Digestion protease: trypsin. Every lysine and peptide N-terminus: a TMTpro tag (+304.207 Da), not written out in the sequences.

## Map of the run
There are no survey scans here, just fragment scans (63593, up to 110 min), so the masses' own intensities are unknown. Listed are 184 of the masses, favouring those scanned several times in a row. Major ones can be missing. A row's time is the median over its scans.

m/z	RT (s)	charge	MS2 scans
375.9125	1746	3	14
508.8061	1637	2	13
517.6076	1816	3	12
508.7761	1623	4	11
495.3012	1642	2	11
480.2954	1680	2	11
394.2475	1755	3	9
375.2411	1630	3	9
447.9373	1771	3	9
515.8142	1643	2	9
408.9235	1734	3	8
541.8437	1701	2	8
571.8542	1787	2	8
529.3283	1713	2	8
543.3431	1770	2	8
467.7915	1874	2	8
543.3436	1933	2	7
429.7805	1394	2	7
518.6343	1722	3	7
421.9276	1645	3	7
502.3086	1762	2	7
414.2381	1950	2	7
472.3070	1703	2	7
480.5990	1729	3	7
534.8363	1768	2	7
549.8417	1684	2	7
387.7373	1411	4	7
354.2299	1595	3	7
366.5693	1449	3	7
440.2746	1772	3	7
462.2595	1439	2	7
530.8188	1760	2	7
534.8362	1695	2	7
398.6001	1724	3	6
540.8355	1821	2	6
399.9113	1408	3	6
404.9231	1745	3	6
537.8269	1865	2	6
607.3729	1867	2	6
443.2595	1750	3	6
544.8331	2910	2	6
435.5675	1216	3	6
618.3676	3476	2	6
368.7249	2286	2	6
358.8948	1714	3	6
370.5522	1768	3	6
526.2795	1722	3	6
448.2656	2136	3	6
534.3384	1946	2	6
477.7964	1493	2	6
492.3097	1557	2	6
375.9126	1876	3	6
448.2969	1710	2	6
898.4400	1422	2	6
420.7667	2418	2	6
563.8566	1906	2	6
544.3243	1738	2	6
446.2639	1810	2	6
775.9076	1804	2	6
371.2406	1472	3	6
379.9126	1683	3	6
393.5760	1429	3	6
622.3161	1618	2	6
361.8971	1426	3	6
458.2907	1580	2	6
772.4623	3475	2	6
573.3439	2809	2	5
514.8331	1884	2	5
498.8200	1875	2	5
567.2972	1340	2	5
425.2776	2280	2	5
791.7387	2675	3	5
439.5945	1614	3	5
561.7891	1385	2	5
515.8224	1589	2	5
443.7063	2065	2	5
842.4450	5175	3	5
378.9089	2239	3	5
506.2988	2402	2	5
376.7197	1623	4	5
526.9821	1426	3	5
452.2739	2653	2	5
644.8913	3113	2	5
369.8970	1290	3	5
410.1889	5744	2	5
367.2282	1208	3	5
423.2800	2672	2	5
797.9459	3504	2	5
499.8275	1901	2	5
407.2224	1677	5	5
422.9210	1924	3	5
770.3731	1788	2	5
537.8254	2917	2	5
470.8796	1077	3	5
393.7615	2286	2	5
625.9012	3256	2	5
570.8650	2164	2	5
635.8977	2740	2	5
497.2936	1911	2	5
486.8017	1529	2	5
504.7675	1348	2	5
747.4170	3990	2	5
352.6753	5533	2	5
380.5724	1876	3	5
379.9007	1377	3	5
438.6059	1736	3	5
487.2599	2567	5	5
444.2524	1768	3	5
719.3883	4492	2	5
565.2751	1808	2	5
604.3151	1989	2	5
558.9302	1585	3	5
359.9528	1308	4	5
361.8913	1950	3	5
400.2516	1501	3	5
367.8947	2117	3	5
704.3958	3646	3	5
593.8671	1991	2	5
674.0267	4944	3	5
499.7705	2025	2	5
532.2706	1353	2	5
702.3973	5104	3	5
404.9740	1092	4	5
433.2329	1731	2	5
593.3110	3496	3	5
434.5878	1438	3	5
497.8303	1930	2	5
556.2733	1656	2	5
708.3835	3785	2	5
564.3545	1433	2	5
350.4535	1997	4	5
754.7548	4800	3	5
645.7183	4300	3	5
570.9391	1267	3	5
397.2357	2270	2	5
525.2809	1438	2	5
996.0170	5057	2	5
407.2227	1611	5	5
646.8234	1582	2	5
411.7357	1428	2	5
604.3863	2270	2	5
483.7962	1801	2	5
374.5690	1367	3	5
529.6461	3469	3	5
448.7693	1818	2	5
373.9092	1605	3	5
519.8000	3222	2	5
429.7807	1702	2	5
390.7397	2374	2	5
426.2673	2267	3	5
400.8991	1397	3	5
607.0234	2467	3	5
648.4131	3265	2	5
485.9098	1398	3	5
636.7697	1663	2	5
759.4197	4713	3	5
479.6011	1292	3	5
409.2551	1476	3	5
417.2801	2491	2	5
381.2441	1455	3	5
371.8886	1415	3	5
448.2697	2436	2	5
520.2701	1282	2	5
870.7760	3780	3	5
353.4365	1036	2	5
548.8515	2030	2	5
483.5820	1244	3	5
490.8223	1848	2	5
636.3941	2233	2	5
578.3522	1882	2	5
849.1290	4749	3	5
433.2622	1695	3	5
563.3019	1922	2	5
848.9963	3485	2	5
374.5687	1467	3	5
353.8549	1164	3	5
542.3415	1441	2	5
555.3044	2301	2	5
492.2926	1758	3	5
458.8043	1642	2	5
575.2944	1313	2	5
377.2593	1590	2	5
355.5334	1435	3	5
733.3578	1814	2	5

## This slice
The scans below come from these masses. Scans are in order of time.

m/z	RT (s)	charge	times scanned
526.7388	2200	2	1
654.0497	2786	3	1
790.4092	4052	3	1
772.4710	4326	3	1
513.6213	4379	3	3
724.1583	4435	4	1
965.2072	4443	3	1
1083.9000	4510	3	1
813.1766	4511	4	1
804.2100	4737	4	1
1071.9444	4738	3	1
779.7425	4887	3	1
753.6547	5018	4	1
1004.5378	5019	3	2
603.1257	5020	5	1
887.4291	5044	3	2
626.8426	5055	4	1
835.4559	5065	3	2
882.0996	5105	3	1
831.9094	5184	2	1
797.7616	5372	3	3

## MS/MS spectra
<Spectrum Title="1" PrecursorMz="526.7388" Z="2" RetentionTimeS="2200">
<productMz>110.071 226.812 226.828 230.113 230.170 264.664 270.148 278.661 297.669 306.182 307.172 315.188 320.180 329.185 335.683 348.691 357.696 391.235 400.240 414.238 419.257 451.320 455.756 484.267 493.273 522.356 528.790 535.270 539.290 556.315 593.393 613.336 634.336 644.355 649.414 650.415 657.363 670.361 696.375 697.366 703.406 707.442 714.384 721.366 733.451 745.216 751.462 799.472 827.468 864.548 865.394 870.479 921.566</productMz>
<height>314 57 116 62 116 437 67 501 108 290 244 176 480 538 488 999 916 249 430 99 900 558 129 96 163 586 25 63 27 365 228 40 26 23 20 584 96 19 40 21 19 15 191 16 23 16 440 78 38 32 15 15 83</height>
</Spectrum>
Peptide candidates: no reliable match

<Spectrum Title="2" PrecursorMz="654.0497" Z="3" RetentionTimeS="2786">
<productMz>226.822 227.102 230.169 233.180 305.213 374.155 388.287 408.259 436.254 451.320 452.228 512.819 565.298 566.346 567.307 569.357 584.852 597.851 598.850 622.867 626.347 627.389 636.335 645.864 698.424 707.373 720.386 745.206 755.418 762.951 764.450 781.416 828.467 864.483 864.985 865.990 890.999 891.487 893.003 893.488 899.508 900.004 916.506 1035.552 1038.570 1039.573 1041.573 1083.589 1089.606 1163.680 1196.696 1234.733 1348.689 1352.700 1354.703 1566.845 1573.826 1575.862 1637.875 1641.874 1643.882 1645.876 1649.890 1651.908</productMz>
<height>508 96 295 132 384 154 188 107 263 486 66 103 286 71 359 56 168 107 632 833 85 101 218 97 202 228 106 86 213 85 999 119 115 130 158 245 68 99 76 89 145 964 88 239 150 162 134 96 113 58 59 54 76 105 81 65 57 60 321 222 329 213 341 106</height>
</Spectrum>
Peptide candidates: {"MEAAGKPTDK": "firm, 99%"}
Peak labels:
* 305.213 = cleaved tag
* 408.259 = a1
* 436.254 = b1
* 451.320 = y1
* 565.298 = b2
* 566.346 = y2
* 598.850 = b6 2+
* 627.389 = y6 2+
* 636.335 = b3
* 698.424 = y8 2+
* 707.373 = b4
* 755.418 = b9 2+
* 762.951 = y9 2+
* 764.450 = y4
* 1196.696 = b6

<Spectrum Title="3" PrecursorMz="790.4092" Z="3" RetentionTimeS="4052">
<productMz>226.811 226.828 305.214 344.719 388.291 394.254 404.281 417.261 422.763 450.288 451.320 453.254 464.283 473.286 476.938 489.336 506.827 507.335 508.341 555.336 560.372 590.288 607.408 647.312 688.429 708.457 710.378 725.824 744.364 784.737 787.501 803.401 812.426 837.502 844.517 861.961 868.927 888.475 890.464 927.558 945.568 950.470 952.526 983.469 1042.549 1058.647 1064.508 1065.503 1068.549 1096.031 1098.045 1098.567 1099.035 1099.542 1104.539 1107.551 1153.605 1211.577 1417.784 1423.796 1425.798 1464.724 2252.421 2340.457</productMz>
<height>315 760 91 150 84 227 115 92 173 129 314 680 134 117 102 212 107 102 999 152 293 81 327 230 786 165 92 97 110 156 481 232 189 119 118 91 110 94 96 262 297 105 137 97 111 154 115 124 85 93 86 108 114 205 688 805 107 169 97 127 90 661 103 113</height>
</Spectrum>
Peptide candidates: {"VTERDPGVFNFGVGATNER": "firm, 99%"}
Peak labels:
* 305.214 = cleaved tag
* 404.281 = b1
* 453.254 = b5 2+
* 590.288 = y5
* 647.312 = y6
* 710.378 = b10 2+
* 784.737 = precursor-NH3 3+
* 803.401 = y8
* 812.426 = b12 2+
* 861.961 = b13 2+
* 888.475 = b5-NH3
* 890.464 = b14 2+
* 950.470 = y9
* 983.469 = y18 2+
* 1042.549 = b7-NH3
* 1064.508 = y10
* 1065.503 = y10 iso1
* 1098.045 = b18 2+
* 1211.577 = y11
* 1464.724 = y14
Probable second peptide in the scan: AIAQVGTISANSDETVGK (3+), giving y1 451.320, b2 489.336, y2 508.341, b3 560.372, y3 607.408, b4 688.429, y4 708.457, b5 787.501, y5 837.502, b6 844.517, b7 945.568, y6 952.526, b8 1058.647, y8 1153.605

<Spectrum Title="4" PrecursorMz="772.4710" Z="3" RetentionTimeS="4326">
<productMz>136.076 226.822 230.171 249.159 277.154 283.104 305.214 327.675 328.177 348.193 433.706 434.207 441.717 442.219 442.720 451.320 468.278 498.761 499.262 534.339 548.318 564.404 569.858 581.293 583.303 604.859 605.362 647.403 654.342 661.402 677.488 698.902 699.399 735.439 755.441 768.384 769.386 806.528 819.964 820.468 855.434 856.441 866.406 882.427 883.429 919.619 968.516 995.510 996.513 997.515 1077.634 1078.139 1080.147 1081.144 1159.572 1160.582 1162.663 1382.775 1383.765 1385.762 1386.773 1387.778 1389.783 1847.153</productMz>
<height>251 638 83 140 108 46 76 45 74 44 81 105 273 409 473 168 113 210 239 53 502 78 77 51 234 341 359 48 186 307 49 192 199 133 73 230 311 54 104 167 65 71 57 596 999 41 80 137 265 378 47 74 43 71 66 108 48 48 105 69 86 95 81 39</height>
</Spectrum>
Peptide candidates: {"KATSAAEEIEILK": "good, 90%"}
Peak labels:
* 305.214 = cleaved tag
* 451.320 = y1
* 534.339 = b5 2+
* 564.404 = y2
* 569.858 = b6 2+
* 677.488 = y3
* 698.902 = b8 2+
* 699.399 = b8 2+ iso1
* 755.441 = b9 2+
* 806.528 = y4
* 819.964 = b10 2+
* 820.468 = b10 2+ iso1
* 919.619 = y5
* 1389.783 = y10-NH3

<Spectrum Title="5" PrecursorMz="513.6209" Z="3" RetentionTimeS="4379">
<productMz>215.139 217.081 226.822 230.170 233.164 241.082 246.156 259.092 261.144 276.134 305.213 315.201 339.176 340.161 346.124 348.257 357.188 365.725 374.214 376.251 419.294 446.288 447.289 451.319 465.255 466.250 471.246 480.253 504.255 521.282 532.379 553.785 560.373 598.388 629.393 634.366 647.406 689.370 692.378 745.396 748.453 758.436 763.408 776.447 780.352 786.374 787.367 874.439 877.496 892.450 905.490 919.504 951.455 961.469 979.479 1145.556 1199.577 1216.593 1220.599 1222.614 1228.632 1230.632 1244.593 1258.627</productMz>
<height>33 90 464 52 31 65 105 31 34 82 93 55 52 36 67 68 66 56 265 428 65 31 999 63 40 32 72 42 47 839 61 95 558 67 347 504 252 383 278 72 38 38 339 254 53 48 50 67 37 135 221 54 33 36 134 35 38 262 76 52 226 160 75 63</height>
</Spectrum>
Peptide candidates: {"AALSEELFQAR": "firm, 99%"}
Peak labels:
* 217.081 = internal SE
* 241.082 = internal EE-H2O
* 246.156 = y2
* 259.092 = internal EE
* 261.144 = y4 2+
* 276.134 = internal FQ
* 305.213 = cleaved tag
* 346.124 = internal SEE
* 348.257 = a1
* 357.188 = y3-NH3
* 374.214 = y3
* 376.251 = b1
* 419.294 = a2
* 447.289 = b2
* 504.255 = y4-NH3
* 521.282 = y4
* 532.379 = a3
* 560.373 = b3
* 629.393 = b4-H2O
* 634.366 = y5
* 647.406 = b4
* 745.396 = y6-H2O
* 748.453 = a5
* 758.436 = b5-H2O
* 763.408 = y6
* 776.447 = b5
* 874.439 = y7-H2O
* 877.496 = a6
* 892.450 = y7
* 905.490 = b6
* 961.469 = y8-H2O
* 979.479 = y8

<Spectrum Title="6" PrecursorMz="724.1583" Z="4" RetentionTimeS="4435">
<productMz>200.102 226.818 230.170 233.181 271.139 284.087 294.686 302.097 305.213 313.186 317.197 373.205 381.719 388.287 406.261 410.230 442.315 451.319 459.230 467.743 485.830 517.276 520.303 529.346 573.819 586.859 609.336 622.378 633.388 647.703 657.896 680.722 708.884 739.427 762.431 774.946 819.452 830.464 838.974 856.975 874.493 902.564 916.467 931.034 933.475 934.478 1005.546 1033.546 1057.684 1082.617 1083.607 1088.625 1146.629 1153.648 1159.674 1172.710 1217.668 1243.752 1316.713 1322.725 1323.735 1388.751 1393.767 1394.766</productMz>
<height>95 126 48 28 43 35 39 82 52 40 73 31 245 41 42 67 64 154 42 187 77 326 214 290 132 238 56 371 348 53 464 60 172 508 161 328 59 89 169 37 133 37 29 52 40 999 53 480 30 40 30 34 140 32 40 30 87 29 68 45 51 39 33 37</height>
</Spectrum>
Peptide candidates: {"TNLEGDVLAQAYAADSSKK": "firm, 99%"}
Peak labels:
* 200.102 = internal AQ
* 271.139 = internal AQA
* 284.087 = internal EGD-H2O
* 302.097 = internal EGD
* 305.213 = cleaved tag
* 313.186 = internal LAQ
* 406.261 = b1
* 442.315 = y2 2+
* 451.319 = y1
* 485.830 = y3 2+
* 520.303 = b2
* 529.346 = y4 2+
* 586.859 = y5 2+
* 622.378 = y6 2+
* 633.388 = b3
* 657.896 = y7 2+
* 739.427 = y8 2+
* 762.431 = b4
* 774.946 = y9 2+
* 819.452 = b5
* 830.464 = y10-NH3 2+
* 838.974 = y10 2+
* 874.493 = y11 2+
* 916.467 = b6-H2O
* 931.034 = y12 2+
* 934.478 = b6
* 1005.546 = a7
* 1033.546 = b7
* 1057.684 = y4
* 1146.629 = b8
* 1172.710 = y5
* 1217.668 = b9
* 1243.752 = y6

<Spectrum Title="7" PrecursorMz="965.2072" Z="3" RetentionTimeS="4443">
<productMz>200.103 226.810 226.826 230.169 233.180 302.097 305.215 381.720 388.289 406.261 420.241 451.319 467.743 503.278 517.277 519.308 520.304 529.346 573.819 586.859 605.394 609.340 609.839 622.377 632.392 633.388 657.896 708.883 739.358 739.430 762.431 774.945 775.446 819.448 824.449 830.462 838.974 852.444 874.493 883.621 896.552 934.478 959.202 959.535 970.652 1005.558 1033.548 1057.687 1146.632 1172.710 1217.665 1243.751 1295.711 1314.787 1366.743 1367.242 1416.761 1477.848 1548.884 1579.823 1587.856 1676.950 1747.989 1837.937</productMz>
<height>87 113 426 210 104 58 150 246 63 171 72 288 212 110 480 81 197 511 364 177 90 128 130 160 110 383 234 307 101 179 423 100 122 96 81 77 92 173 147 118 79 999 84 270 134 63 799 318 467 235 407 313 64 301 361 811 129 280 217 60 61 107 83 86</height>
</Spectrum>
Same neutral mass as scan 6, in a different charge state and at about the same time. Recurring here: scan 6's y5 2+, y6, y6 2+, y7 2+, y8 2+, y9 2+, y10 2+ and y11 2+.
Peptide candidates: {"TNLEGDVLAQAYAADSSKK": "firm, 99%"}
Peak labels:
* 200.103 = internal AQ
* 302.097 = internal EGD
* 305.215 = cleaved tag
* 406.261 = b1
* 451.319 = y1
* 503.278 = b2-NH3
* 520.304 = b2
* 529.346 = y4 2+
* 586.859 = y5 2+
* 605.394 = a3
* 622.377 = y6 2+
* 633.388 = b3
* 657.896 = y7 2+
* 739.430 = y8 2+
* 762.431 = b4
* 774.945 = y9 2+
* 775.446 = y9 2+ iso1
* 819.448 = b5
* 830.462 = y10-NH3 2+
* 838.974 = y10 2+
* 874.493 = y11 2+
* 883.621 = y2
* 934.478 = b6
* 959.202 = precursor-H2O 3+
* 959.535 = precursor-NH3 3+
* 970.652 = y3
* 1005.558 = a7
* 1033.548 = b7
* 1057.687 = y4
* 1146.632 = b8
* 1172.710 = y5
* 1217.665 = b9
* 1243.751 = y6
* 1314.787 = y7
* 1416.761 = b11
* 1477.848 = y8
* 1548.884 = y9
* 1579.823 = b12
* 1676.950 = y10
* 1747.989 = y11

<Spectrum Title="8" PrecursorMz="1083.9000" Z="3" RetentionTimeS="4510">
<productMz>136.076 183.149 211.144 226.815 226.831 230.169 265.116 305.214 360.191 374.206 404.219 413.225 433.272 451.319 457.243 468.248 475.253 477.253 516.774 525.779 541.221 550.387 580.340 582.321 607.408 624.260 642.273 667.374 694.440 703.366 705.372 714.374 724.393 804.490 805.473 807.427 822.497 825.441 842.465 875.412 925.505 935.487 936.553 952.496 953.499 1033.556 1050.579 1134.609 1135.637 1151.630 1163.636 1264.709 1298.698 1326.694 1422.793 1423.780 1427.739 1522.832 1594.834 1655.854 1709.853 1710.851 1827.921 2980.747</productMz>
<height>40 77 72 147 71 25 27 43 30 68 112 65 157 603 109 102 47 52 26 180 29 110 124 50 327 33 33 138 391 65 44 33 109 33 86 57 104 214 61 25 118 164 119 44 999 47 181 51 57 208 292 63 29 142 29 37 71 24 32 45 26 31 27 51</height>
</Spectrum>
Peptide candidates: {"QFSGTQPLYTLDGDGTLTNNQSGVK": "firm, 99%"}
Peak labels:
* 136.076 = imm Y
* 183.149 = internal PL-CO
* 211.144 = internal PL
* 265.116 = internal YT
* 305.214 = cleaved tag
* 374.206 = internal PLY
* 433.272 = b1
* 451.319 = y1
* 475.253 = internal PLYT
* 550.387 = y2
* 580.340 = b2
* 607.408 = y3
* 667.374 = b3
* 694.440 = y4
* 703.366 = internal PLYTLD
* 724.393 = b4
* 804.490 = y5-H2O
* 805.473 = y5-NH3
* 807.427 = b5-H2O
* 822.497 = y5
* 825.441 = b5
* 925.505 = a6
* 935.487 = b6-H2O
* 953.499 = b6
* 1033.556 = y7-NH3
* 1050.579 = y7
* 1134.609 = y8-NH3
* 1135.637 = a8
* 1151.630 = y8
* 1163.636 = b8
* 1264.709 = y9
* 1298.698 = a9
* 1326.694 = b9
* 1422.793 = y11
* 1427.739 = b10
* 1522.832 = b11-H2O
* 1594.834 = y13
* 1655.854 = b12
* 1709.853 = y14
* 1710.851 = y14 iso1

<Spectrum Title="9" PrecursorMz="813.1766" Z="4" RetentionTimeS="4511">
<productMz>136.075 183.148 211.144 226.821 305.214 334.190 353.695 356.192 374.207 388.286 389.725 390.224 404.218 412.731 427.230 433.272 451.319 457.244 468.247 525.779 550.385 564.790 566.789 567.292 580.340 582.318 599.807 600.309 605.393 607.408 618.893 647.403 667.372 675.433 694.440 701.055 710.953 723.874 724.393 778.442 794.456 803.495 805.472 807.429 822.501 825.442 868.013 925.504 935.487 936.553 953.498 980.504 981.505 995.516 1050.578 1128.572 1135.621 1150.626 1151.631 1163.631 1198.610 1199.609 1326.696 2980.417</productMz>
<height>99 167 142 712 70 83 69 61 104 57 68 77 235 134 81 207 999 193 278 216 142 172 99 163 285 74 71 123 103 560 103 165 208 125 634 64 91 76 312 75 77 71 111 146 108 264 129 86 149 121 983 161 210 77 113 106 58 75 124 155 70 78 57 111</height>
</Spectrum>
The same neutral mass as scan 8, in a different charge state and at about the same time. Shared peaks include that scan's b9, y1, y2, y3, y4, y5, y7 and y8.
Peptide candidates: {"QFSGTQPLYTLDGDGTLTNNQSGVK": "firm, 99%"}
Peak labels:
* 136.075 = imm Y
* 183.148 = internal PL-CO
* 211.144 = internal PL
* 305.214 = cleaved tag
* 374.207 = internal PLY
* 433.272 = b1
* 451.319 = y1
* 550.385 = y2
* 580.340 = b2
* 607.408 = y3
* 667.372 = b3
* 694.440 = y4
* 724.393 = b4
* 805.472 = y5-NH3
* 807.429 = b5-H2O
* 822.501 = y5
* 825.442 = b5
* 925.504 = a6
* 935.487 = b6-H2O
* 953.498 = b6
* 1050.578 = y7
* 1151.631 = y8
* 1163.631 = b8
* 1326.696 = b9

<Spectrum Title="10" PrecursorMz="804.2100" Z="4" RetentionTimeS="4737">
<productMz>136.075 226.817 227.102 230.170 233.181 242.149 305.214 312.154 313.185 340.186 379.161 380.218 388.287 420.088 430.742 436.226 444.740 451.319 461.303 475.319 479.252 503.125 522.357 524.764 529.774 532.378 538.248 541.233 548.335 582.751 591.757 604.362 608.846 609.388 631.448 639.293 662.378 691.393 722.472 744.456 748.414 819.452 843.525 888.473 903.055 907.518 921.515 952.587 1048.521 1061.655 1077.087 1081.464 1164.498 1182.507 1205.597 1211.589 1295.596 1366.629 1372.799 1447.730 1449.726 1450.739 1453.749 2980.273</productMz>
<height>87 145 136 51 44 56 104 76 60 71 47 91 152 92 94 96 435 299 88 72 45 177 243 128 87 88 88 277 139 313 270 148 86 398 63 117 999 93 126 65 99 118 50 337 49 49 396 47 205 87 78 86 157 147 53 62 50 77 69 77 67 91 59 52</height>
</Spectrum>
Peptide candidates: {"GIESGANDYVVKPVDPELLSAK": "firm, 99%"}
Peak labels:
* 136.075 = imm Y
* 305.214 = cleaved tag
* 312.154 = internal PVD
* 340.186 = internal PEL
* 451.319 = y1
* 475.319 = b2
* 522.357 = y2
* 538.248 = internal PVDPE
* 604.362 = b3
* 609.388 = y3
* 631.448 = internal VVK
* 691.393 = b4
* 722.472 = y4
* 744.456 = internal KPVD
* 748.414 = b5
* 819.452 = b6
* 903.055 = y11 2+
* 921.515 = b12 2+
* 952.587 = y12 2+
* 1048.521 = b8
* 1061.655 = y7
* 1077.087 = b15 2+
* 1211.589 = b9
* 1372.799 = y10

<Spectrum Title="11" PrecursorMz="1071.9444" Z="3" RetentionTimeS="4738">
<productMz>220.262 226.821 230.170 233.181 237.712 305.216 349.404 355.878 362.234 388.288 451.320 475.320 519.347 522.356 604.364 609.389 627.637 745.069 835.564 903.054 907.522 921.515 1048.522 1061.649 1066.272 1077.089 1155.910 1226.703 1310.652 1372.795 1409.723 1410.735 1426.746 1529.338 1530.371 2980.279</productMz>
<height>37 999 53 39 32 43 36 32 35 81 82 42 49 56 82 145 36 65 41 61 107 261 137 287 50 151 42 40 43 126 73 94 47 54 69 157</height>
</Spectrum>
Same neutral mass as scan 10, in a different charge state and at about the same time. Recurring here: that scan's b12 2+, b15 2+, y1, y2, y3, y7, y10 and y11 2+.
Peptide candidates: {"GIESGANDYVVKPVDPELLSAK": "firm, 99%"}
Peak labels:
* 305.216 = cleaved tag
* 362.234 = b1
* 451.320 = y1
* 475.320 = b2
* 522.356 = y2
* 604.364 = b3
* 609.389 = y3
* 835.564 = y5
* 903.054 = y11 2+
* 921.515 = b12 2+
* 1048.522 = b8
* 1061.649 = y7
* 1066.272 = precursor-NH3 3+
* 1077.089 = b15 2+
* 1310.652 = b10
* 1372.795 = y10
* 1409.723 = b11
* 1410.735 = b11 iso1

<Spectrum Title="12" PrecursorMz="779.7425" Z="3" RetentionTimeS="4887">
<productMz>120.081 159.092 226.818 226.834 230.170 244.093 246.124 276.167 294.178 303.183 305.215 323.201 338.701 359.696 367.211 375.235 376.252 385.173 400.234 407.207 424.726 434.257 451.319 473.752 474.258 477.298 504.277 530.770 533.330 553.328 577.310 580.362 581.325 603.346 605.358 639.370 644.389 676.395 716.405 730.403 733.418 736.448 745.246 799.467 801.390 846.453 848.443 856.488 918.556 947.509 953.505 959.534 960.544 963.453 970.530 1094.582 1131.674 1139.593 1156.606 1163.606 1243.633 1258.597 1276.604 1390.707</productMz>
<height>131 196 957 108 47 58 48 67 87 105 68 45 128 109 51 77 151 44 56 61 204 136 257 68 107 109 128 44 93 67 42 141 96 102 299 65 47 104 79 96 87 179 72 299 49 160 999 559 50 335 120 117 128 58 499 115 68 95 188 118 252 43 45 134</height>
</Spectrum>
Peptide candidates: {"ATQAGDVFSWNGPVVEVTR": "firm, 99%"}
Peak labels:
* 120.081 = imm F
* 159.092 = imm W
* 244.093 = internal AGD
* 276.167 = y2
* 305.215 = cleaved tag
* 375.235 = y3
* 376.252 = b1
* 400.234 = y7 2+
* 477.298 = b2
* 504.277 = y4
* 603.346 = y5
* 605.358 = b3
* 676.395 = b4
* 733.418 = b5
* 799.467 = y7
* 848.443 = b6
* 856.488 = y8
* 947.509 = b7
* 953.505 = y9-NH3
* 970.530 = y9
* 1094.582 = b8
* 1139.593 = y10-NH3
* 1156.606 = y10
* 1163.606 = b9-H2O
* 1243.633 = y11
* 1390.707 = y12

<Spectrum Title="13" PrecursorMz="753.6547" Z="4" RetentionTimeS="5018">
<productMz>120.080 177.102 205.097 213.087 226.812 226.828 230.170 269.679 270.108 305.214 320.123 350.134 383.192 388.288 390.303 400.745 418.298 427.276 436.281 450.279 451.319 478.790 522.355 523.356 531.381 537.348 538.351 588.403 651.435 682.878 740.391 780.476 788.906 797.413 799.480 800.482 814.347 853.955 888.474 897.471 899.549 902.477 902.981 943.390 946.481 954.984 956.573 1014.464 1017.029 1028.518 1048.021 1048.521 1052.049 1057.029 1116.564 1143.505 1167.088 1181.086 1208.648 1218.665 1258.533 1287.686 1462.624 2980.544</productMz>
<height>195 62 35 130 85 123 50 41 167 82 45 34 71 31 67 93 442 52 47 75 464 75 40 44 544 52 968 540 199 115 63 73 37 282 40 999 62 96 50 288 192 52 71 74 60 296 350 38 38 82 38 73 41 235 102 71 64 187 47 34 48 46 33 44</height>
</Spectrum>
Peptide candidates: {"LLGPDVGFDSINDRPMAEELSK": "firm, 99%"}
Peak labels:
* 120.080 = imm F
* 177.102 = internal GF-CO
* 205.097 = internal GF
* 213.087 = internal PD
* 269.679 = y2 2+
* 270.108 = internal GPD
* 305.214 = cleaved tag
* 320.123 = internal GFD
* 350.134 = internal FDS
* 383.192 = internal LGPD
* 390.303 = a1
* 418.298 = b1
* 451.319 = y1
* 531.381 = b2
* 538.351 = y2
* 588.403 = b3
* 651.435 = y3
* 682.878 = y9 2+
* 740.391 = y10 2+
* 780.476 = y4
* 788.906 = y11-NH3 2+
* 797.413 = y11 2+
* 800.482 = b5
* 853.955 = y12 2+
* 888.474 = y13-H2O 2+
* 897.471 = y13 2+
* 899.549 = b6
* 902.477 = b14 2+
* 902.981 = b14 2+ iso1
* 954.984 = y14 2+
* 956.573 = b7
* 1028.518 = y15 2+
* 1048.021 = y16-H2O 2+
* 1048.521 = y16-NH3 2+
* 1052.049 = b17 2+
* 1057.029 = y16 2+
* 1116.564 = b18 2+
* 1181.086 = b19 2+
* 1208.648 = y8
* 1218.665 = b9
* 1287.686 = b10-H2O

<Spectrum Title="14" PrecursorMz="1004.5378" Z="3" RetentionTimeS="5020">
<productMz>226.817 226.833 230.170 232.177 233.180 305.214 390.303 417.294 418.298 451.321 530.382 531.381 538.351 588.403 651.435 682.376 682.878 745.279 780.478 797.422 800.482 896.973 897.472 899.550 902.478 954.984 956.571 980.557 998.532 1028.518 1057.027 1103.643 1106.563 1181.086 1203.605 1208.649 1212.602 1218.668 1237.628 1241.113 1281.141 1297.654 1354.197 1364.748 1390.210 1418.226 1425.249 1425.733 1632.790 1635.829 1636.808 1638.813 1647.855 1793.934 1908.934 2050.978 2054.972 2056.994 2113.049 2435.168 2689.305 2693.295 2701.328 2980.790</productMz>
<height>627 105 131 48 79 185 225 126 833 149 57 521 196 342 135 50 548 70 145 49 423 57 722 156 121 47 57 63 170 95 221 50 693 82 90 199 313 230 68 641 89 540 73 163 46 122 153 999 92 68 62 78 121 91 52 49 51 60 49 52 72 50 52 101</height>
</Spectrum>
The same neutral mass as scan 13, at another charge and at about the same time. Recurring here: scan 13's y3, y4, y8, y9 2+, y13 2+, y14 2+, y15 2+ and y16 2+.
Peptide candidates: {"LLGPDVGFDSINDRPMAEELSK": "firm, 99%"}
Peak labels:
* 305.214 = cleaved tag
* 390.303 = a1
* 418.298 = b1
* 451.321 = y1
* 531.381 = b2
* 538.351 = y2
* 588.403 = b3
* 651.435 = y3
* 682.878 = y9 2+
* 780.478 = y4
* 800.482 = b5
* 897.472 = y13 2+
* 899.550 = b6
* 902.478 = b14 2+
* 954.984 = y14 2+
* 956.571 = b7
* 980.557 = y6
* 998.532 = precursor-H2O 3+
* 1028.518 = y15 2+
* 1057.027 = y16 2+
* 1103.643 = b8
* 1106.563 = y17 2+
* 1181.086 = b19 2+
* 1203.605 = y19-H2O 2+
* 1208.649 = y8
* 1212.602 = y19 2+
* 1218.668 = b9
* 1237.628 = b20 2+
* 1241.113 = y20 2+
* 1281.141 = b21 2+
* 1297.654 = y21 2+
* 1364.748 = y9
* 1647.855 = b13
* 1793.934 = y13
* 2113.049 = y16

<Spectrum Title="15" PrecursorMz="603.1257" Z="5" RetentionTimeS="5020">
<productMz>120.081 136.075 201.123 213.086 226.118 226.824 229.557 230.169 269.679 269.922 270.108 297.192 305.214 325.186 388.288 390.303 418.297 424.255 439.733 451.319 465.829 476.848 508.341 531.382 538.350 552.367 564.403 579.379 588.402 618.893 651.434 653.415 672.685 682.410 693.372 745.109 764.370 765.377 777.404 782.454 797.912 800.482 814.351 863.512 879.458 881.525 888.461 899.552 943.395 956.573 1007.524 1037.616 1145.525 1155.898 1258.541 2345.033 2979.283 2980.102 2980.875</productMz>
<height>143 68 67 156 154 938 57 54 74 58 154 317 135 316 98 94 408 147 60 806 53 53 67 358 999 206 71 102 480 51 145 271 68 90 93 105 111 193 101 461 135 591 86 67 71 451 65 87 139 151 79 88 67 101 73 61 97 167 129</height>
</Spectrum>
Same neutral mass as scan 14, at another charge and at about the same time. Recurring here: that scan's b2, b3, b5, b6, b7, y1, y2 and y3.
Peptide candidates: {"LLGPDVGFDSINDRPMAEELSK": "good, 90%"}
Peak labels:
* 120.081 = imm F
* 201.123 = internal SI
* 213.086 = internal PD
* 269.679 = y2 2+
* 270.108 = internal GPD
* 305.214 = cleaved tag
* 390.303 = a1
* 418.297 = b1
* 451.319 = y1
* 531.382 = b2
* 538.350 = y2
* 588.402 = b3
* 651.434 = y3
* 800.482 = b5
* 888.461 = y13-H2O 2+
* 899.552 = b6
* 956.573 = b7
* 1007.524 = b16-H2O 2+

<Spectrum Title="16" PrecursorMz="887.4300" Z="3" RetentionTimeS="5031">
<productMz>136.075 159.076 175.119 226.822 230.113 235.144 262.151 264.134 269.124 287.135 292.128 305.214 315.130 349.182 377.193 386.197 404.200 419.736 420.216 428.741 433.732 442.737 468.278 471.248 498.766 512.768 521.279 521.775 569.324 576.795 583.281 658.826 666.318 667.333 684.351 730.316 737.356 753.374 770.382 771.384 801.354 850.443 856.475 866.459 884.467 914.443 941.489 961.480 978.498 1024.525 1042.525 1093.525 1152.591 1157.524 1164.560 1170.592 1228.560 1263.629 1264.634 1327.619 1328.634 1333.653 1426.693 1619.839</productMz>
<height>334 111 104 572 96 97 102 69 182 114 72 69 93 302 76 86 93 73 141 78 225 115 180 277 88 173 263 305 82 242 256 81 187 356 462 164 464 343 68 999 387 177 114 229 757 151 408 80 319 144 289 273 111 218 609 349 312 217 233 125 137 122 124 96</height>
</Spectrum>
Peptide candidates: {"YTDSIGTQYVADQLAM[Oxidation]YASSR": "firm, 99%"}
Peak labels:
* 136.075 = imm Y
* 159.076 = internal GT
* 175.119 = y1
* 230.113 = internal TQ
* 262.151 = y2
* 264.134 = internal QY-CO
* 269.124 = internal GTQ-H2O
* 287.135 = internal GTQ
* 292.128 = internal QY
* 305.214 = cleaved tag
* 315.130 = internal ADQ
* 349.182 = y3
* 420.216 = y4
* 468.278 = b1
* 569.324 = b2
* 583.281 = y5
* 666.318 = y6-CH4SO
* 684.351 = b3
* 730.316 = y6
* 737.356 = y7-CH4SO
* 753.374 = b4-H2O
* 771.384 = b4
* 801.354 = y7
* 850.443 = y8-CH4SO
* 856.475 = a5
* 866.459 = b5-H2O
* 884.467 = b5
* 914.443 = y8
* 941.489 = b6
* 978.498 = y9-CH4SO
* 1024.525 = b7-H2O
* 1042.525 = b7
* 1093.525 = y10-CH4SO
* 1152.591 = b8-H2O
* 1157.524 = y10
* 1164.560 = y11-CH4SO
* 1170.592 = b8
* 1228.560 = y11
* 1263.629 = y12-CH4SO
* 1264.634 = y12-CH4SO iso1
* 1327.619 = y12
* 1333.653 = b9
* 1426.693 = y13-CH4SO

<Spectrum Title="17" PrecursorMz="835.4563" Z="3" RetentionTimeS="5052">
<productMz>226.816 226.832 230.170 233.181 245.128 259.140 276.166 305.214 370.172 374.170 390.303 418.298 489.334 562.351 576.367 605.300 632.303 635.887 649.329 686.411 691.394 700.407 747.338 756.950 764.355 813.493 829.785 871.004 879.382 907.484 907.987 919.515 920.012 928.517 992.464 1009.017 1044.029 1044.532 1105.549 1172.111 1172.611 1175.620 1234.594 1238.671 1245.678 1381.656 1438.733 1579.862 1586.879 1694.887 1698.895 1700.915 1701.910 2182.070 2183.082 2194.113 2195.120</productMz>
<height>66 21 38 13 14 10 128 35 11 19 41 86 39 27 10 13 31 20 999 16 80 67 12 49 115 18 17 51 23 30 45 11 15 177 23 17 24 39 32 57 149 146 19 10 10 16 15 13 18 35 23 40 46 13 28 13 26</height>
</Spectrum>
Peptide candidates: {"IASDKFELIDDPFETR": "fair, 65%", "IASDKFELLDDPFETR": "speculative, 35%"}
Peak labels (best match):
* 245.128 = internal PF
* 259.140 = y2-NH3
* 276.166 = y2
* 305.214 = cleaved tag
* 374.170 = y6-NH3 2+
* 390.303 = a1
* 418.298 = b1
* 489.334 = b2
* 562.351 = b5 2+
* 576.367 = b3
* 632.303 = y5-NH3
* 635.887 = b6 2+
* 649.329 = y5
* 691.394 = b4
* 700.407 = b7 2+
* 756.950 = b8 2+
* 764.355 = y6
* 813.493 = b9 2+
* 829.785 = precursor-NH3 3+
* 871.004 = b10 2+
* 879.382 = y7
* 907.484 = y12 2+
* 907.987 = y12 2+ iso1
* 919.515 = b11-H2O 2+
* 920.012 = b11-NH3 2+
* 928.517 = b11 2+
* 992.464 = y8
* 1044.029 = y15 2+
* 1044.532 = y15 2+ iso1
* 1105.549 = y9
* 1234.594 = y10
* 1381.656 = y11

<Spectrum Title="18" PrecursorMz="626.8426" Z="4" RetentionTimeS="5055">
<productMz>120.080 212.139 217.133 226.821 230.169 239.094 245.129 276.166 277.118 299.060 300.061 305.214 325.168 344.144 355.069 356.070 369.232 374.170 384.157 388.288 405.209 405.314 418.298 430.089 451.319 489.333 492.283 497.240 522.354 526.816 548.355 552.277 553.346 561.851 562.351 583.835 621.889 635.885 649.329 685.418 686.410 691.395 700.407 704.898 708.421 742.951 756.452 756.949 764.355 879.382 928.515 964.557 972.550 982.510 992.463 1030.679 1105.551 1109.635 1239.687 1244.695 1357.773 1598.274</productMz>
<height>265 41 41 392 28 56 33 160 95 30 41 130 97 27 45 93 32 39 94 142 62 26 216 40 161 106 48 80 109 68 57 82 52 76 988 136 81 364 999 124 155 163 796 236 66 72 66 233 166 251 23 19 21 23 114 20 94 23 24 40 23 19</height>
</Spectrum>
Peptide candidates: {"IASDKFELIDDPFETR": "fair, 65%", "IASDKFELLDDPFETR": "speculative, 35%"}
Peak labels (best match):
* 120.080 = imm F
* 217.133 = internal PF-CO
* 245.129 = internal PF
* 276.166 = y2
* 277.118 = internal FE
* 305.214 = cleaved tag
* 325.168 = y5 2+
* 344.144 = internal IDD
* 374.170 = y6-NH3 2+
* 405.209 = y3
* 418.298 = b1
* 489.333 = b2
* 552.277 = y4
* 553.346 = b5-H2O 2+
* 562.351 = b5 2+
* 635.885 = b6 2+
* 649.329 = y5
* 691.395 = b4
* 700.407 = b7 2+
* 756.949 = b8 2+
* 764.355 = y6
* 879.382 = y7
* 928.515 = b11 2+
* 992.463 = y8
* 1105.551 = y9

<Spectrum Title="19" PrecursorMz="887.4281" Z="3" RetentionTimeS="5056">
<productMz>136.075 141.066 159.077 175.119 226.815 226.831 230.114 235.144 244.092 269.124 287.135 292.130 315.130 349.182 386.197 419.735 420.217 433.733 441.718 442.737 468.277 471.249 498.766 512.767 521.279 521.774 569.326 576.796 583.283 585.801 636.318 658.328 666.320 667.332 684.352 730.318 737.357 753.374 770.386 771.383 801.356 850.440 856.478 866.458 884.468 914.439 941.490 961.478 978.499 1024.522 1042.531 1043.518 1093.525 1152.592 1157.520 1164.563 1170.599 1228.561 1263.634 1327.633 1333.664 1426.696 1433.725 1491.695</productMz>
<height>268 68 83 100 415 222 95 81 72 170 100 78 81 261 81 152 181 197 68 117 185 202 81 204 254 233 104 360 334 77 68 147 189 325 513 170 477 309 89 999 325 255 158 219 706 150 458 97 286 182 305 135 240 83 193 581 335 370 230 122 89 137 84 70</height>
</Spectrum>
Same precursor as scan 16 and at about the same time. Recurring here: that scan's y4, y5, y6, y7, y8, y10, y11 and y12.
Peptide candidates: {"YTDSIGTQYVADQLAM[Oxidation]YASSR": "firm, 99%"}
Peak labels:
* 136.075 = imm Y
* 141.066 = internal GT-H2O
* 159.077 = internal GT
* 175.119 = y1
* 230.114 = internal TQ
* 244.092 = internal DQ
* 269.124 = internal GTQ-H2O
* 287.135 = internal GTQ
* 292.130 = internal QY
* 315.130 = internal ADQ
* 349.182 = y3
* 420.217 = y4
* 468.277 = b1
* 569.326 = b2
* 583.283 = y5
* 666.320 = y6-CH4SO
* 684.352 = b3
* 730.318 = y6
* 737.357 = y7-CH4SO
* 753.374 = b4-H2O
* 771.383 = b4
* 801.356 = y7
* 850.440 = y8-CH4SO
* 856.478 = a5
* 866.458 = b5-H2O
* 884.468 = b5
* 914.439 = y8
* 941.490 = b6
* 978.499 = y9-CH4SO
* 1024.522 = b7-H2O
* 1042.531 = b7
* 1093.525 = y10-CH4SO
* 1152.592 = b8-H2O
* 1157.520 = y10
* 1164.563 = y11-CH4SO
* 1170.599 = b8
* 1228.561 = y11
* 1263.634 = y12-CH4SO
* 1327.633 = y12
* 1333.664 = b9
* 1426.696 = y13-CH4SO

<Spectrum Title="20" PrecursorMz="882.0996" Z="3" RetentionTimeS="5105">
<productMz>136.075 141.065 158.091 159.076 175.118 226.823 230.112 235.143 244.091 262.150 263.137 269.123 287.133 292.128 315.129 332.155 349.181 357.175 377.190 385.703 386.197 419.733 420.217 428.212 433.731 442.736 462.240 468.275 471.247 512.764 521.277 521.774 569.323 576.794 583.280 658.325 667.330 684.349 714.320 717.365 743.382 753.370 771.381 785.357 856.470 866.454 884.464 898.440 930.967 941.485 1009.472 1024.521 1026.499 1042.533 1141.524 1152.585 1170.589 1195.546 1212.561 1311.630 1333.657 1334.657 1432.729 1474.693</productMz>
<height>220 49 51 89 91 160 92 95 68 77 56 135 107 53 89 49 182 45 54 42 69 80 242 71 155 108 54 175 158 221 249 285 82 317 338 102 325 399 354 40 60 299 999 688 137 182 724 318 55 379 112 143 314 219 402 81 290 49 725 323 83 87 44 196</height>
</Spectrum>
Against scan 19, this peptide measures about 15.99 Da lighter. Recurring here: that scan's b6, b7, b8, b9, y1, y3, y4 and y5. Shifted by that mass: that scan's y6 to 714.320, y7 to 785.357, y8 to 898.440, y10 to 1141.524, y11 to 1212.561.
Peptide candidates: {"YTDSIGTQYVADQLAMYASSR": "firm, 99%"}
Peak labels:
* 136.075 = imm Y
* 141.065 = internal GT-H2O
* 158.091 = y1-NH3
* 159.076 = internal GT
* 175.118 = y1
* 230.112 = internal TQ
* 235.143 = internal YV-CO
* 244.091 = internal DQ
* 262.150 = y2
* 263.137 = internal YV
* 269.123 = internal GTQ-H2O
* 287.133 = internal GTQ
* 292.128 = internal QY
* 315.129 = internal ADQ
* 332.155 = y3-NH3
* 349.181 = y3
* 357.175 = internal DQL
* 420.217 = y4
* 428.212 = internal ADQL
* 468.275 = b1
* 569.323 = b2
* 583.280 = y5
* 684.349 = b3
* 714.320 = y6
* 743.382 = a4
* 753.370 = b4-H2O
* 771.381 = b4
* 785.357 = y7
* 856.470 = a5
* 866.454 = b5-H2O
* 884.464 = b5
* 898.440 = y8
* 941.485 = b6
* 1009.472 = y9-NH3
* 1024.521 = b7-H2O
* 1026.499 = y9
* 1042.533 = b7
* 1141.524 = y10
* 1152.585 = b8-H2O
* 1170.589 = b8
* 1212.561 = y11
* 1311.630 = y12
* 1333.657 = b9
* 1334.657 = b9 iso1
* 1432.729 = b10
* 1474.693 = y13

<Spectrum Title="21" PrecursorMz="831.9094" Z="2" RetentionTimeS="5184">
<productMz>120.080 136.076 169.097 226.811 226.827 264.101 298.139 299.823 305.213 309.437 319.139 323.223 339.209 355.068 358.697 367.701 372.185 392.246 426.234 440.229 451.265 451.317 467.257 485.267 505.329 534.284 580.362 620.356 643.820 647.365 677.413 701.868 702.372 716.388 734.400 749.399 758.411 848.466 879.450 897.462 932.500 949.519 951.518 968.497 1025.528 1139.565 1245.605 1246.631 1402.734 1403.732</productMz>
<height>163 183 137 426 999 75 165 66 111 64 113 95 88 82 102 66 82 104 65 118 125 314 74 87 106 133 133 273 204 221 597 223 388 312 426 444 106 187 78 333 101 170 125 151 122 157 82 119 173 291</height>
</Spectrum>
Peptide candidates: {"NDLSYAGNFLNM": "firm, 99%"}
Peak labels:
* 120.080 = imm F
* 136.076 = imm Y
* 264.101 = y2
* 305.213 = cleaved tag
* 319.139 = internal GNF
* 534.284 = b2
* 647.365 = b3
* 716.388 = b4-H2O
* 734.400 = b4
* 879.450 = b5-H2O
* 897.462 = b5
* 968.497 = b6
* 1025.528 = b7
* 1139.565 = b8

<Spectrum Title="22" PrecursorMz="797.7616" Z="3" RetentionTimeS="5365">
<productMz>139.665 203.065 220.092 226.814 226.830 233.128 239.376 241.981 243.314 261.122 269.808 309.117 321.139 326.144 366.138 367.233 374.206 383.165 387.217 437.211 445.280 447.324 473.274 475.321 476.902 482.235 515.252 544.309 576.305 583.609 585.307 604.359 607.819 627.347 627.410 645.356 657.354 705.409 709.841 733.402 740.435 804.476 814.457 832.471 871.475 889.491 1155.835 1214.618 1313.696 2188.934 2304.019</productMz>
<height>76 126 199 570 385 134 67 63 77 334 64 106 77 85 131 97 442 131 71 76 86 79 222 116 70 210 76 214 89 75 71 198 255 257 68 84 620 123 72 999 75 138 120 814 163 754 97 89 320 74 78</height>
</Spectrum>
Peptide candidates: {"GIEEVGPNNVPYIVATITSN": "good, 90%"}
Peak labels:
* 203.065 = y2-NH3
* 220.092 = y2
* 233.128 = internal PY-CO
* 261.122 = internal PY
* 321.139 = y3
* 326.144 = internal PNN
* 374.206 = internal PYI
* 383.165 = internal GPNN
* 447.324 = a2
* 473.274 = internal VPYI
* 475.321 = b2
* 544.309 = internal PYIVA
* 604.359 = b3
* 645.356 = internal PYIVAT
* 705.409 = a4
* 733.402 = b4
* 804.476 = a5
* 814.457 = b5-H2O
* 832.471 = b5
* 871.475 = b6-H2O
* 889.491 = b6
* 1214.618 = b9
* 1313.696 = b10

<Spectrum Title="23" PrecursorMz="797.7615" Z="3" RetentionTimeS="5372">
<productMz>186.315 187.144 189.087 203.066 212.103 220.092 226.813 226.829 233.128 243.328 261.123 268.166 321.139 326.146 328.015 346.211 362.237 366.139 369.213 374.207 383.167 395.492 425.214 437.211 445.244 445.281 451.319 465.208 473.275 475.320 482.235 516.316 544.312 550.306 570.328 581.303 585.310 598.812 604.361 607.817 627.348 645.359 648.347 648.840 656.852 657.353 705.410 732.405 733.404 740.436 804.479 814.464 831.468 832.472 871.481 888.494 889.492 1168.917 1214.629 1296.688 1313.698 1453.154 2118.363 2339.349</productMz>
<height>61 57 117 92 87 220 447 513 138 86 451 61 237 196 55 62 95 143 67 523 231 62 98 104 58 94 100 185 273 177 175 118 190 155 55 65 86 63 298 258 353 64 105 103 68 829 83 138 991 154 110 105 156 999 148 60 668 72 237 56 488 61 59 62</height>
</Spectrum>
Same precursor as scan 22 and at about the same time. The peaks in common include that scan's b3, b4, b5, b6, b9, b10, y2 and y3.
Peptide candidates: {"GIEEVGPNNVPYIVATITSN": "firm, 99%"}
Peak labels:
* 203.066 = y2-NH3
* 220.092 = y2
* 321.139 = y3
* 326.146 = internal PNN
* 362.237 = b1
* 374.207 = internal PYI
* 383.167 = internal GPNN
* 425.214 = internal PNNV
* 473.275 = internal VPYI
* 475.320 = b2
* 544.312 = internal PYIVA
* 604.361 = b3
* 645.359 = internal PYIVAT
* 705.410 = a4
* 733.404 = b4
* 804.479 = a5
* 814.464 = b5-H2O
* 832.472 = b5
* 871.481 = b6-H2O
* 889.492 = b6
* 1214.629 = b9
* 1313.698 = b10

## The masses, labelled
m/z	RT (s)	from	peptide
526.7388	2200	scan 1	not assigned
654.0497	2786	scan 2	MEAAGKPTDK
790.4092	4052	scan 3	VTERDPGVFNFGVGATNER
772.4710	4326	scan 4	KATSAAEEIEILK
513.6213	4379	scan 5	AALSEELFQAR
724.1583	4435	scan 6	TNLEGDVLAQAYAADSSKK
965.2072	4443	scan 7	TNLEGDVLAQAYAADSSKK
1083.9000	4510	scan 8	QFSGTQPLYTLDGDGTLTNNQSGVK
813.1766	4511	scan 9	QFSGTQPLYTLDGDGTLTNNQSGVK
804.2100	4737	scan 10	GIESGANDYVVKPVDPELLSAK
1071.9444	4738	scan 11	GIESGANDYVVKPVDPELLSAK
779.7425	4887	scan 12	ATQAGDVFSWNGPVVEVTR
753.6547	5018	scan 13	LLGPDVGFDSINDRPMAEELSK
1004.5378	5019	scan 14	LLGPDVGFDSINDRPMAEELSK
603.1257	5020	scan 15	LLGPDVGFDSINDRPMAEELSK
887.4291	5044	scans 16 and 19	YTDSIGTQYVADQLAM[Oxidation]YASSR
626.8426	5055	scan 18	IASDKFELIDDPFETR (I or L uncertain)
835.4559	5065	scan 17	IASDKFELIDDPFETR (I or L uncertain)
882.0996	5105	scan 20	YTDSIGTQYVADQLAMYASSR
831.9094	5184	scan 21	NDLSYAGNFLNM
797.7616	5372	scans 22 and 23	GIEEVGPNNVPYIVATITSN